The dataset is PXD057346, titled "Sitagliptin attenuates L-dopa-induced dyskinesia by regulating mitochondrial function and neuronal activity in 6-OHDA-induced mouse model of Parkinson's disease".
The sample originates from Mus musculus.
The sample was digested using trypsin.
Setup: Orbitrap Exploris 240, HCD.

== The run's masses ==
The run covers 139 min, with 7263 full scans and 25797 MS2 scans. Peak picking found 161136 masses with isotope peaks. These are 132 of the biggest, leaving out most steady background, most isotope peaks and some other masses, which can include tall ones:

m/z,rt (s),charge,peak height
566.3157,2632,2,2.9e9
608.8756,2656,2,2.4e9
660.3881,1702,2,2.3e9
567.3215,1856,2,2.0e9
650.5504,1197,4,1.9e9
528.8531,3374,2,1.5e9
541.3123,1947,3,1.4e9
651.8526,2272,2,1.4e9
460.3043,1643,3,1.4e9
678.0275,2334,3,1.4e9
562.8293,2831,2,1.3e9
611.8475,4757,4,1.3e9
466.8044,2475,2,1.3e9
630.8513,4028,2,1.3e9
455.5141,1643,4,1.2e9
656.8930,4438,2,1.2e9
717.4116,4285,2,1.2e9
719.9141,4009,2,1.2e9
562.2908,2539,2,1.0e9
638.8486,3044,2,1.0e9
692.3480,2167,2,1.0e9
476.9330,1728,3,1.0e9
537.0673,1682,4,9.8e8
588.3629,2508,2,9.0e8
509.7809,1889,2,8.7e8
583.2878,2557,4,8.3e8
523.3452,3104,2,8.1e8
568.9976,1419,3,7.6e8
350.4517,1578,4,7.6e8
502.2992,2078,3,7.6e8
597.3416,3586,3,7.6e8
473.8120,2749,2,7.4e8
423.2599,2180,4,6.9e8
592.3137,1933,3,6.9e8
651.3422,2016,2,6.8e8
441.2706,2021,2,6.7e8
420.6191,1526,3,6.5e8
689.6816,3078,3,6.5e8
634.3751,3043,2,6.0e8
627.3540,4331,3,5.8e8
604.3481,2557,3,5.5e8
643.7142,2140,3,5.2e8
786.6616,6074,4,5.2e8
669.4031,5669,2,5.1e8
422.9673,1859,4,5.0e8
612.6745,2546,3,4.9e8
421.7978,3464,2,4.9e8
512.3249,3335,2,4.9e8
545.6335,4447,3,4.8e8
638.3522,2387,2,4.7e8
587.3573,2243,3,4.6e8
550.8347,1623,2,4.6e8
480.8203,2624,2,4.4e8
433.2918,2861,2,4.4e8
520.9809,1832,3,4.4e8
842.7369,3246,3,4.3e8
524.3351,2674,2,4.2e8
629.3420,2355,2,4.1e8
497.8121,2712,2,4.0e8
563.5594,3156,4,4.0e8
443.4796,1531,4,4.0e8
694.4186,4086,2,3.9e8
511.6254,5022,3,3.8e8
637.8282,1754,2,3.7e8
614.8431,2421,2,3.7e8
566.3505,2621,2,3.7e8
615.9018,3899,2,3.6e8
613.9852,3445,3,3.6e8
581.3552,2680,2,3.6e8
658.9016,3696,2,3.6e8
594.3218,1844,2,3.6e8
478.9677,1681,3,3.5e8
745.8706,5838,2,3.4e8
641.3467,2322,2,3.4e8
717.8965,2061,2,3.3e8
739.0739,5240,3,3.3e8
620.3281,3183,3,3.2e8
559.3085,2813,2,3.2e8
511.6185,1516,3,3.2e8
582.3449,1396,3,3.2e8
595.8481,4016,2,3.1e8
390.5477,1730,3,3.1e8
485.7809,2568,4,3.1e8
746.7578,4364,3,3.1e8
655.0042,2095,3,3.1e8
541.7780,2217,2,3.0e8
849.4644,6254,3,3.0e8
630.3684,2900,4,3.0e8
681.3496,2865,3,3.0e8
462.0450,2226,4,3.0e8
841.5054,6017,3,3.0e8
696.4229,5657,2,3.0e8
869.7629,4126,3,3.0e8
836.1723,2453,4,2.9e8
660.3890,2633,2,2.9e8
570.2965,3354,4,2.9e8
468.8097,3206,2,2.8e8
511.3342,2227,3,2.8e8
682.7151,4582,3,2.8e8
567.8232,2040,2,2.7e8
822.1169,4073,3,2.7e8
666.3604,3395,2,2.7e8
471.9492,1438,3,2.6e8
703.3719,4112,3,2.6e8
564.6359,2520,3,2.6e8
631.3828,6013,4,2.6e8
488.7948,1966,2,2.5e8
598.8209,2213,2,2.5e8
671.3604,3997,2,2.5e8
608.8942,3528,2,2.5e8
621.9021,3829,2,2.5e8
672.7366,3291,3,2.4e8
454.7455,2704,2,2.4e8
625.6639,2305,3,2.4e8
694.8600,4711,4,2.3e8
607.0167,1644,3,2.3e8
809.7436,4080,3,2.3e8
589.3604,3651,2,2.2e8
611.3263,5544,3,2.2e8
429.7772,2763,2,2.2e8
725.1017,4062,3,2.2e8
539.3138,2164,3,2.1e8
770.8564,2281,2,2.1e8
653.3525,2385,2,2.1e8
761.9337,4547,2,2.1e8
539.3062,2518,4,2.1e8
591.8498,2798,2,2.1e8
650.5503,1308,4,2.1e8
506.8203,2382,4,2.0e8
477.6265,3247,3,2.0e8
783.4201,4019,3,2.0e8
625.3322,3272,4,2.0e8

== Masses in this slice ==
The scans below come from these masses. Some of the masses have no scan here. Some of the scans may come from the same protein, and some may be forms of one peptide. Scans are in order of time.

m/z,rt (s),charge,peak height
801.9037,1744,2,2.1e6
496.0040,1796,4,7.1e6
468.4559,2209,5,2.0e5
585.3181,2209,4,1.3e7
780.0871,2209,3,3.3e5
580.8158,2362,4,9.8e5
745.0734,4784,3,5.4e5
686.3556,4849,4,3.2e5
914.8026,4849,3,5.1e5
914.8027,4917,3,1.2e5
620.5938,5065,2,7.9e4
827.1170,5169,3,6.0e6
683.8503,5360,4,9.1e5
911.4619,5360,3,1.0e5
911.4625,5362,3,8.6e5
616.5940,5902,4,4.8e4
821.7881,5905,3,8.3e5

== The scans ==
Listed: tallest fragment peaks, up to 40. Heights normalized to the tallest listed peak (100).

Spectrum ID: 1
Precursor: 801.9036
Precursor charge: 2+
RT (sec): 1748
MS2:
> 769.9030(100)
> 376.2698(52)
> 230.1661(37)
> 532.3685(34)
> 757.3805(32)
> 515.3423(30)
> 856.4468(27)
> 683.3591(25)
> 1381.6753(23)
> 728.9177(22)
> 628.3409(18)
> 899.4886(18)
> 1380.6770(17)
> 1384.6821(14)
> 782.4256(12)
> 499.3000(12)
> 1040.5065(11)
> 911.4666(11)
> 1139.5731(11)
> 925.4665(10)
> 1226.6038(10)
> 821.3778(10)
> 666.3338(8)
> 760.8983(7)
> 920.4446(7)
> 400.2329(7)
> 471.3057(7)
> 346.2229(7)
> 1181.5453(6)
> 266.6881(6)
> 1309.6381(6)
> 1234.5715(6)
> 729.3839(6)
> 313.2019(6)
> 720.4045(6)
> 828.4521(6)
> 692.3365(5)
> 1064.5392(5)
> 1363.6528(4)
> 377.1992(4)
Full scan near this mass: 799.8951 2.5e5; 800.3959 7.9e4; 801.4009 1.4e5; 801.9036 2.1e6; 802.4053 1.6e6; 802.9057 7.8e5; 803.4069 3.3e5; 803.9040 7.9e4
Interpretation: (+229.16)-M(+15.99)SVEEVC(+47.98)RK(+229.16) - 0.90
From: Sodium/potassium-transporting ATPase subunit alpha-3 (Atp1a3, Q6PIC6)
Fragment ions: 769.90: prec-CH4SO++ | 376.27: y1 | 230.17: tag ion | 532.37: y2 | 757.38: b5-CH4SO | 515.34: y2-NH3 | 856.45: b6-CH4SO | 683.36: y3 | 628.34: b4-CH4SO | 782.43: y4 | 499.30: b3-CH4SO | 1040.51: y6 | 911.47: y5 | 1139.57: y7 | 1226.60: y8 | 821.38: b5 | 666.33: y3-NH3 | 920.44: b6 | 400.23: b2-CH4SO | 692.34: b4 | 377.20: b1

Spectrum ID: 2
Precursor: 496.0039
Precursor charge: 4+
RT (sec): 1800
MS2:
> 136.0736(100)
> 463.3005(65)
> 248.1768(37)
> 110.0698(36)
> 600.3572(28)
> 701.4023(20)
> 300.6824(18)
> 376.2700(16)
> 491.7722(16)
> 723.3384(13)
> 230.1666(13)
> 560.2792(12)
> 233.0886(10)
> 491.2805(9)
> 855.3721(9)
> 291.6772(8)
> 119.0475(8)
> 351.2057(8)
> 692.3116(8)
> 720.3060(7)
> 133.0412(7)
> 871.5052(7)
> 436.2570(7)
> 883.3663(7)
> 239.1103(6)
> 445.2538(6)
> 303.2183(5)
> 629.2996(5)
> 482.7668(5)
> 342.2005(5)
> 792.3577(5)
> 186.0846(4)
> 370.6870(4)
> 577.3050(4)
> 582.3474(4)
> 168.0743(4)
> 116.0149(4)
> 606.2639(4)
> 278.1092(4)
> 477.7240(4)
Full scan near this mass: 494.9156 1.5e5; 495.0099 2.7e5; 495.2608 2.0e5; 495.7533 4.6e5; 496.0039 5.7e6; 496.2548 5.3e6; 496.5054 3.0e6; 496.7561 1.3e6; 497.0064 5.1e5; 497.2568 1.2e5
Interpretation: (+229.16)-YNTDC(+57.02)VQGLTHSK(+229.16) - 0.99
From: Sodium/potassium-transporting ATPase subunit alpha-3 (Atp1a3, Q6PIC6)
Fragment ions: 136.07: immonium Y | 463.30: y2 | 110.07: immonium H | 600.36: y3 | 701.40: y4 | 300.68: y3++ | 376.27: y1 | 491.77: y7-NH3++ | 723.34: b4 | 230.17: tag ion | 491.28: y7-H2O++ | 855.37: a5 | 291.68: y3-H2O++ | 351.21: y4++ | 133.04: immonium C(cam) | 871.51: y6 | 436.26: y6++ | 883.37: b5 | 239.11: internal-TH | 342.20: y4-H2O++ | 186.08: internal-QG | 582.35: y3-H2O

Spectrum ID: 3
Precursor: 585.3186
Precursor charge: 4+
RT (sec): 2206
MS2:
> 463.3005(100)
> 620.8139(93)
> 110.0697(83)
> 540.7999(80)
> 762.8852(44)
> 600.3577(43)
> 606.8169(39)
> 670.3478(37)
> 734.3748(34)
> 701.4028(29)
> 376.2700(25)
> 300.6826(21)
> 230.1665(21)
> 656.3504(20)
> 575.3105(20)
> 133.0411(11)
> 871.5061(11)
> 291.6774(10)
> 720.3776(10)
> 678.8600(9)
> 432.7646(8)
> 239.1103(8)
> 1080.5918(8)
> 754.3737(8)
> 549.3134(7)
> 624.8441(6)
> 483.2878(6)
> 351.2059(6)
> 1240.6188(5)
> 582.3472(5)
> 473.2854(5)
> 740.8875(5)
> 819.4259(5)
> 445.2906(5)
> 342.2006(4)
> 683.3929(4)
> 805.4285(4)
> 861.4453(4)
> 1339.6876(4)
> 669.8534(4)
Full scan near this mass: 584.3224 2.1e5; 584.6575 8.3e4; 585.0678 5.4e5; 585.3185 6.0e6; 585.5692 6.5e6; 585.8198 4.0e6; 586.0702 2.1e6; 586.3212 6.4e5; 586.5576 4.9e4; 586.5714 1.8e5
Against scan 2, this peptide measures about 357.26 Da heavier. Shared peaks include that scan's y1, y2, y3, y3++, y4, y4++ and y6. Shifted by that mass: that scan's b4 to 1080.59 (b5 here), b5 to 1240.62 (b6 here).
Interpretation: (+229.16)-K(+229.16)YNTDC(+57.02)VQGLTHSK(+229.16) - 0.99
From: Sodium/potassium-transporting ATPase subunit alpha-3 (Atp1a3, Q6PIC6)
Fragment ions: 463.30: y2 | 620.81: b6++ | 110.07: immonium H | 540.80: b5++ | 762.89: b9++ | 600.36: y3 | 670.35: b7++ | 734.37: b8++ | 701.40: y4 | 376.27: y1 | 300.68: y3++ | 230.17: tag ion | 133.04: immonium C(cam) | 871.51: y6 | 291.68: y3-H2O++ | 432.76: b3++ | 239.11: internal-TH | 1080.59: b5 | 754.37: b9-NH3++ | 483.29: b4++ | 351.21: y4++ | 1240.62: b6 | 582.35: y3-H2O | 819.43: b10++ | 445.29: y2-H2O | 342.20: y4-H2O++ | 683.39: y4-H2O | 861.45: b11-NH3++ | 1339.69: b7

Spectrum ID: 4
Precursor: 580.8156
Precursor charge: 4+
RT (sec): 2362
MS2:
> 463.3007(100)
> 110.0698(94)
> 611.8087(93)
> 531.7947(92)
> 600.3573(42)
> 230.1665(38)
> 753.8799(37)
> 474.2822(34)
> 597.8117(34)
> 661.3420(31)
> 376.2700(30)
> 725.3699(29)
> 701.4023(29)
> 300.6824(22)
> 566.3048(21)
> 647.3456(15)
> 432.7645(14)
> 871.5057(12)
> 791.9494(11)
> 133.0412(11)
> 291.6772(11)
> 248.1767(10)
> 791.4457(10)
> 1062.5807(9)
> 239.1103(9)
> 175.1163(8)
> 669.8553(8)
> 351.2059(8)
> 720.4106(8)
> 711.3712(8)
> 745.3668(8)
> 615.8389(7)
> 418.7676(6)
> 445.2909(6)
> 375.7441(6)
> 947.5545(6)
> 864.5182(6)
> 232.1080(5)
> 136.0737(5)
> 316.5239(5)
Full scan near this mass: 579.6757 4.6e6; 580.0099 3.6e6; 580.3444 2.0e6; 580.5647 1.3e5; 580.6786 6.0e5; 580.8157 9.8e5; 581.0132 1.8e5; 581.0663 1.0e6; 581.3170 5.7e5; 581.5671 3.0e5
Against scan 3, this peptide measures about 18.01 Da lighter. Shared peaks include that scan's b3++, y1, y2, y3, y3++, y4, y4++ and y6. Shifted by that mass, divided by the ion's charge: scan 3's b4++ to 474.28, b5 to 1062.58, b5++ to 531.79, b6++ to 611.81, b7++ to 661.34.
Interpretation: (+229.16)-K(+229.16)YNT(-18.01)DC(+57.02)VQGLTHSK(+229.16) - 0.90
From: Sodium/potassium-transporting ATPase subunit alpha-3 (Atp1a3, Q6PIC6)
Fragment ions: 463.30: y2 | 110.07: immonium H | 611.81: b6++ | 531.79: b5++ | 600.36: y3 | 230.17: tag ion | 753.88: b9++ | 474.28: b4++ | 661.34: b7++ | 376.27: y1 | 725.37: b8++ | 701.40: y4 | 300.68: y3++ | 432.76: b3++ | 871.51: y6 | 133.04: immonium C(cam) | 291.68: y3-H2O++ | 1062.58: b5 | 239.11: internal-TH | 351.21: y4++ | 745.37: b9-NH3++ | 445.29: y2-H2O | 375.74: b2++ | 947.55: b4 | 864.52: b3 | 136.07: immonium Y

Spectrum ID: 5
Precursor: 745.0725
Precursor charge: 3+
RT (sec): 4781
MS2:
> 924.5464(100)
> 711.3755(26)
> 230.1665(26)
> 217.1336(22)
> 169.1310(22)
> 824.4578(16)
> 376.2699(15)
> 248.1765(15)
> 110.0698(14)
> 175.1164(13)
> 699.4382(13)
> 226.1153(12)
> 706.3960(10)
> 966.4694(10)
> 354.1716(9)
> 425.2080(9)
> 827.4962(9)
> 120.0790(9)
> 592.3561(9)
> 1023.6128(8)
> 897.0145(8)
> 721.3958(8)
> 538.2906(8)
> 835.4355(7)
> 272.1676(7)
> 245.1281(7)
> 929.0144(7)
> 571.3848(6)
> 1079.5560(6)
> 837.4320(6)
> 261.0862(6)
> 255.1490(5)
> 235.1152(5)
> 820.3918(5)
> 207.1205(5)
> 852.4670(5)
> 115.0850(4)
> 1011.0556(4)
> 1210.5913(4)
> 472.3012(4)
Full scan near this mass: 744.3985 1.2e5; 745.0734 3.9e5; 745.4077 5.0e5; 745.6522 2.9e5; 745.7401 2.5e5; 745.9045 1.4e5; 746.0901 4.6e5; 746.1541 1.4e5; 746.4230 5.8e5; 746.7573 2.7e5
Interpretation: IMESFK(+229.16)NMVPQQALVIR - 0.99
From: Sodium/potassium-transporting ATPase subunit alpha-3 (Atp1a3, Q6PIC6) (or a close relative)
Fragment ions: 924.55: y8 | 230.17: tag ion | 217.13: a2 | 175.12: y1 | 699.44: y6 | 706.40: internal-SFK(+229.16)N | 354.17: internal-PQQ | 425.21: internal-PQQA | 827.50: y7 | 120.08: immonium F | 592.36: internal-SFK(+229.16) | 1023.61: y9 | 721.40: internal-ESFK(+229.16) | 538.29: internal-PQQAL | 245.13: b2 | 571.38: y5 | 1079.56: b7 | 1210.59: b8

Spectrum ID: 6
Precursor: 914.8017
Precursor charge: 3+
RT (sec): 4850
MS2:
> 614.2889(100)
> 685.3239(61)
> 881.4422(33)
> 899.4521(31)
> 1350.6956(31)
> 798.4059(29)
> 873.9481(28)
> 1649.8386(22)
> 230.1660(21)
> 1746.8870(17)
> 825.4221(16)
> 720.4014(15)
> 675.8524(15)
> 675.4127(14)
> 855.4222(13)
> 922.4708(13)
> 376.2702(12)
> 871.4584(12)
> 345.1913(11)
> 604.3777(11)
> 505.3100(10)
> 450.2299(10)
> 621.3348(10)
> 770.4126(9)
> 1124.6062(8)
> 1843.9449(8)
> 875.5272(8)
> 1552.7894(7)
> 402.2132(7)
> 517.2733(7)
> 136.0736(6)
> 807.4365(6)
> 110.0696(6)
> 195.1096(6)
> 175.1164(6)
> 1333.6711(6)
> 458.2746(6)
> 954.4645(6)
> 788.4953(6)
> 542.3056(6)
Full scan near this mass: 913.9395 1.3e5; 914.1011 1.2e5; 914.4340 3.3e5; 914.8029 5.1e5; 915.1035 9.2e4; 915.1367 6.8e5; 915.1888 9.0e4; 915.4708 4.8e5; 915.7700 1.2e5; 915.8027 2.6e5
Interpretation: (+229.16)-DGPN(+0.98)ALTPPPTTPEWVK(+229.16)FC(+57.02)R - 0.98
From: Sodium/potassium-transporting ATPase subunit alpha-3 (Atp1a3, Q6PIC6) (or a close relative)
Fragment ions: 614.29: b4 | 685.32: b5 | 881.44: b7-H2O | 899.45: b7 | 1350.70: y8 | 798.41: b6 | 873.95: y12++ | 1649.84: y11 | 230.17: tag ion | 1746.89: y12 | 825.42: y11++ | 675.85: y8++ | 922.47: y13++ | 871.46: a7 | 345.19: b1 | 770.41: a6 | 1124.61: y6 | 1843.94: y13 | 1552.79: y10 | 402.21: b2 | 195.11: internal-PP | 175.12: y1 | 1333.67: y8-NH3

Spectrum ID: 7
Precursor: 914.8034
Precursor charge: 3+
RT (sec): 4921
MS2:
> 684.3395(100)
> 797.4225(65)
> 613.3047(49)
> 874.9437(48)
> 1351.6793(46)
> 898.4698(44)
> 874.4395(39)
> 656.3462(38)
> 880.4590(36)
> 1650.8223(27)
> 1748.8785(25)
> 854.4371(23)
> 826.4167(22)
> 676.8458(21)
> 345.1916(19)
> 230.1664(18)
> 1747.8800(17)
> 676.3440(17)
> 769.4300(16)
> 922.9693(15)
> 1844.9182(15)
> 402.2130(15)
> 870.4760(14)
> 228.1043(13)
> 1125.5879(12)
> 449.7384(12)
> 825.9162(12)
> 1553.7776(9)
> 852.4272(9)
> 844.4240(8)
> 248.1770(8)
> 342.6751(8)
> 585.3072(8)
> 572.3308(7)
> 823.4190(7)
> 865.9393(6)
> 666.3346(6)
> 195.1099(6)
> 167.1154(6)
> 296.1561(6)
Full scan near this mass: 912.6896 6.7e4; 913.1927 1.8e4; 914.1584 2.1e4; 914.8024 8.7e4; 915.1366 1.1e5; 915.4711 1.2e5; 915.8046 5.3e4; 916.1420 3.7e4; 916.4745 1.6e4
Interpretation: no confident match

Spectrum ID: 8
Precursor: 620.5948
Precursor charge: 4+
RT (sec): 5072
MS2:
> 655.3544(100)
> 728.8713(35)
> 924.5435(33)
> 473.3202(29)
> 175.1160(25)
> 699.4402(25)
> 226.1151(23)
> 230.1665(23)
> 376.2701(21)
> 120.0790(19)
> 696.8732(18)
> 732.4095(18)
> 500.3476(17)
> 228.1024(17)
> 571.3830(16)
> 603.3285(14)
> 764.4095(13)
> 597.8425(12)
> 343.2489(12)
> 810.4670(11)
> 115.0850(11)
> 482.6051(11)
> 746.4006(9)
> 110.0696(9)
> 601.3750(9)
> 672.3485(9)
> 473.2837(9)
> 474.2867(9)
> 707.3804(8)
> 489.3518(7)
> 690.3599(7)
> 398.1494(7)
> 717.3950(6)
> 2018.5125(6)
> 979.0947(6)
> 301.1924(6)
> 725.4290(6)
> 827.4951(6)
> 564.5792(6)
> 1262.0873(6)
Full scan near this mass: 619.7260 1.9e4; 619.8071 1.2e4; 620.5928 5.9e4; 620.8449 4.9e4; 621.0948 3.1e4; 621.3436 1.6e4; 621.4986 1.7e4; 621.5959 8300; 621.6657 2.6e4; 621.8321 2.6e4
Compared with scan 5, this peptide measures about 246.15 Da heavier. Shared peaks include scan 5's y1, y5, y6, y7 and y8.
Interpretation: (+229.16)-IMESFK(+229.16)N(+0.98)M(+15.99)VPQQALVIR - 0.90
From: Sodium/potassium-transporting ATPase subunit alpha-3 (Atp1a3, Q6PIC6) (or a close relative)
Fragment ions: 655.35: b7++ | 728.87: b8++ | 924.54: y8 | 175.12: y1 | 699.44: y6 | 226.12: internal-PQ | 230.17: tag ion | 120.08: immonium F | 500.35: y4 | 571.38: y5 | 603.33: b3 | 597.84: b6++ | 343.25: b1 | 810.47: y7-NH3 | 672.35: b4-H2O | 473.28: internal-K(+229.16)N(+0.98) | 474.29: b2 | 707.38: internal-SFK(+229.16)N(+0.98) | 690.36: b4 | 827.50: y7

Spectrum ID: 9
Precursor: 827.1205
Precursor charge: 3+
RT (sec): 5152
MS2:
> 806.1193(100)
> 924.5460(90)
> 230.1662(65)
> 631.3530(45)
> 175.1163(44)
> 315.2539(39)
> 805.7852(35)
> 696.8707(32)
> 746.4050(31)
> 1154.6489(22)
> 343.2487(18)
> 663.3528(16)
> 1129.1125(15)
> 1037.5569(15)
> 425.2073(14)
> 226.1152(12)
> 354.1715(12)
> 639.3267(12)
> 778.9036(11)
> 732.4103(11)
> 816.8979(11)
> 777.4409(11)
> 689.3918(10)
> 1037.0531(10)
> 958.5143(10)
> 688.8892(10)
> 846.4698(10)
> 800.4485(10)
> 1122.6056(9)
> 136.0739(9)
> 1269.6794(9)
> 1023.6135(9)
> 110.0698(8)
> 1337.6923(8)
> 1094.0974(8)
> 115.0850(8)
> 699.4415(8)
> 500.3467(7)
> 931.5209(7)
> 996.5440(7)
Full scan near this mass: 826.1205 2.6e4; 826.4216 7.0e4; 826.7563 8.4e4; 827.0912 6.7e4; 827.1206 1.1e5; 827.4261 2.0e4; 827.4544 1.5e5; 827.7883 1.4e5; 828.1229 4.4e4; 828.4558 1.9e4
The same neutral mass as scan 8, in a different charge state. A modification may sit on another residue here, which would move the fragments between the two sites. The peaks in common include scan 8's b1, y1, y4, y6 and y8.
Interpretation: (+229.16)-IM(+15.99)ESFK(+229.16)N(+0.98)MVPQQALVIR - 0.99
From: Sodium/potassium-transporting ATPase subunit alpha-3 (Atp1a3, Q6PIC6) (or a close relative)
Fragment ions: 924.55: y8 | 230.17: tag ion | 175.12: y1 | 315.25: a1 | 805.79: prec-CH4SO+++ | 1154.65: y10 | 343.25: b1 | 663.35: b7++ | 425.21: internal-PQQA | 354.17: internal-PQQ | 1269.68: y11 | 1023.61: y9 | 699.44: y6 | 500.35: y4

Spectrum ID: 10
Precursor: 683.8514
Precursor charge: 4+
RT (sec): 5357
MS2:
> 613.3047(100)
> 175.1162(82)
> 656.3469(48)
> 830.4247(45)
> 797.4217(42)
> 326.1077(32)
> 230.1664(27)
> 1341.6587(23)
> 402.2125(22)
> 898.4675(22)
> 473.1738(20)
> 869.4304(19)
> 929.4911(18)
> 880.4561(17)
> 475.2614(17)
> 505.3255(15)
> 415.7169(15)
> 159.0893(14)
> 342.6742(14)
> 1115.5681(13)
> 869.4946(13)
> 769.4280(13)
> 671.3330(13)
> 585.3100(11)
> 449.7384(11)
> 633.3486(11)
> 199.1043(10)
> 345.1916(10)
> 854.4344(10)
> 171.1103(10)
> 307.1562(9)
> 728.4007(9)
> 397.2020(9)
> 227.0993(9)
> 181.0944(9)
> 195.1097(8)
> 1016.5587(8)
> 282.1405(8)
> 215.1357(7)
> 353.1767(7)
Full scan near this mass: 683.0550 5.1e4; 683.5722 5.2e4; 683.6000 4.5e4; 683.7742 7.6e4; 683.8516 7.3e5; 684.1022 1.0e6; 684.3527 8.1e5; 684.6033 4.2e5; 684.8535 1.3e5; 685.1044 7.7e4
Compared with scan 6, the neutral mass is about 10.01 Da lighter. Shared peaks include scan 6's b1, b2 and y1.
Interpretation: (+229.16)-DGPNALTPPPTTPEWVK(+229.16)FC(+47.98)R - 0.90
From: Sodium/potassium-transporting ATPase subunit alpha-3 (Atp1a3, Q6PIC6) (or a close relative)
Fragment ions: 613.30: b4 | 175.12: y1 | 830.42: y4 | 797.42: b6 | 326.11: y2 | 230.17: tag ion | 1341.66: y8 | 402.21: b2 | 898.47: b7 | 473.17: y3 | 869.43: y12++ | 929.49: y5 | 880.46: b7-H2O | 505.33: internal-K(+229.16)F | 415.72: y4++ | 159.09: immonium W | 1115.57: y6 | 869.49: internal-PEWVK(+229.16) | 769.43: a6 | 671.33: y8++ | 585.31: a4 | 199.10: internal-TP | 345.19: b1 | 171.11: internal-TP-CO | 397.20: internal-PPTT | 227.10: internal-PE | 181.09: internal-TP-H2O | 195.11: internal-PP | 1016.56: internal-PEWVK(+229.16)F | 215.14: internal-LT

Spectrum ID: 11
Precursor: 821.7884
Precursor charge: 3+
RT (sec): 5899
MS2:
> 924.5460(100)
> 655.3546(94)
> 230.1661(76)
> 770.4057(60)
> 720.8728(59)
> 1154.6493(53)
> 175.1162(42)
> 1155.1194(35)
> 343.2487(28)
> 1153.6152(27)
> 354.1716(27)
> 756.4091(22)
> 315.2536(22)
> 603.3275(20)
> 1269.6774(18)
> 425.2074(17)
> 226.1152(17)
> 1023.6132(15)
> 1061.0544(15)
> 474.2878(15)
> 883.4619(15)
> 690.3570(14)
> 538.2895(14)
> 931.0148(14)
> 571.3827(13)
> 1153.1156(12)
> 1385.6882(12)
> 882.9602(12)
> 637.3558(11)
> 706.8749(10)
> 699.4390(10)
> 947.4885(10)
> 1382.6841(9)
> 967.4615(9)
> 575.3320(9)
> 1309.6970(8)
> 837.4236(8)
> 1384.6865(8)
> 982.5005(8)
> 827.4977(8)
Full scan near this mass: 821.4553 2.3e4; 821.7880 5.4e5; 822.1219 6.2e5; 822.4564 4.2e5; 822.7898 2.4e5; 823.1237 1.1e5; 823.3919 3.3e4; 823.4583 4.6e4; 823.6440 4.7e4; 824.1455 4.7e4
Against scan 9, this peptide measures about 16.00 Da lighter. Shared peaks include that scan's b1, y1, y6, y8, y9, y10 and y11. Moved by the same mass, divided by the ion's charge: that scan's b7++ to 655.35.
Interpretation: (+229.16)-IMESFK(+229.16)N(+0.98)MVPQQALVIR - 0.99
From: Sodium/potassium-transporting ATPase subunit alpha-3 (Atp1a3, Q6PIC6) (or a close relative)
Fragment ions: 924.55: y8 | 655.35: b7++ | 230.17: tag ion | 770.41: b9++ | 720.87: b8++ | 1154.65: y10 | 175.12: y1 | 343.25: b1 | 354.17: internal-PQQ | 315.25: a1 | 603.33: b3 | 1269.68: y11 | 425.21: internal-PQQA | 226.12: internal-PQ | 1023.61: y9 | 1061.05: y16++ | 474.29: b2 | 883.46: b11++ iso1 | 690.36: b4 | 538.29: internal-PQQAL | 931.01: y14++ | 571.38: y5 | 882.96: b11++ | 637.36: internal-PQQALV | 699.44: y6 | 575.33: a3 | 1309.70: b7 | 837.42: b5 | 982.50: b13++ | 827.50: y7

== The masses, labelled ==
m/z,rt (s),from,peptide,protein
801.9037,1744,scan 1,(+229.16)-M(+15.99)SVEEVC(+47.98)RK(+229.16),Atp1a3
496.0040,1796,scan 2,(+229.16)-YNTDC(+57.02)VQGLTHSK(+229.16),Atp1a3
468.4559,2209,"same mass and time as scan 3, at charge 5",(+229.16)-K(+229.16)YNTDC(+57.02)VQGLTHSK(+229.16),Atp1a3
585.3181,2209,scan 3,(+229.16)-K(+229.16)YNTDC(+57.02)VQGLTHSK(+229.16),Atp1a3
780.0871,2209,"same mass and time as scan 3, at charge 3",(+229.16)-K(+229.16)YNTDC(+57.02)VQGLTHSK(+229.16),Atp1a3
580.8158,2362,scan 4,(+229.16)-K(+229.16)YNT(-18.01)DC(+57.02)VQGLTHSK(+229.16),Atp1a3
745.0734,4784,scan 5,IMESFK(+229.16)NMVPQQALVIR,Atp1a3 (or a close relative)
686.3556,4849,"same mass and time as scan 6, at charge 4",(+229.16)-DGPN(+0.98)ALTPPPTTPEWVK(+229.16)FC(+57.02)R,Atp1a3 (or a close relative)
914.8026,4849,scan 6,(+229.16)-DGPN(+0.98)ALTPPPTTPEWVK(+229.16)FC(+57.02)R,Atp1a3 (or a close relative)
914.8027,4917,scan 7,unknown,-
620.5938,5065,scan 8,(+229.16)-IMESFK(+229.16)N(+0.98)M(+15.99)VPQQALVIR,Atp1a3 (or a close relative)
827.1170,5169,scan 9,(+229.16)-IM(+15.99)ESFK(+229.16)N(+0.98)MVPQQALVIR,Atp1a3 (or a close relative)
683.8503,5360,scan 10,(+229.16)-DGPNALTPPPTTPEWVK(+229.16)FC(+47.98)R,Atp1a3 (or a close relative)
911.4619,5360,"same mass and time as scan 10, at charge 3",(+229.16)-DGPNALTPPPTTPEWVK(+229.16)FC(+47.98)R,Atp1a3 (or a close relative)
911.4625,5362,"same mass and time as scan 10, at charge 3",(+229.16)-DGPNALTPPPTTPEWVK(+229.16)FC(+47.98)R,Atp1a3 (or a close relative)
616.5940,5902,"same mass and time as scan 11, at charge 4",(+229.16)-IMESFK(+229.16)N(+0.98)MVPQQALVIR,Atp1a3 (or a close relative)
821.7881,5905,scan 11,(+229.16)-IMESFK(+229.16)N(+0.98)MVPQQALVIR,Atp1a3 (or a close relative)

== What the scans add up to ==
- Scans 1, 2, 3, 4, 5, 6, 8, 9, 10 and 11: 5 peptides of Sodium/potassium-transporting ATPase subunit alpha-3 (Atp1a3, Q6PIC6). These scans cover residues 36-57, 65-84 and 147-163 of its 1013 residues. 2 of the peptides could also come from a close relative.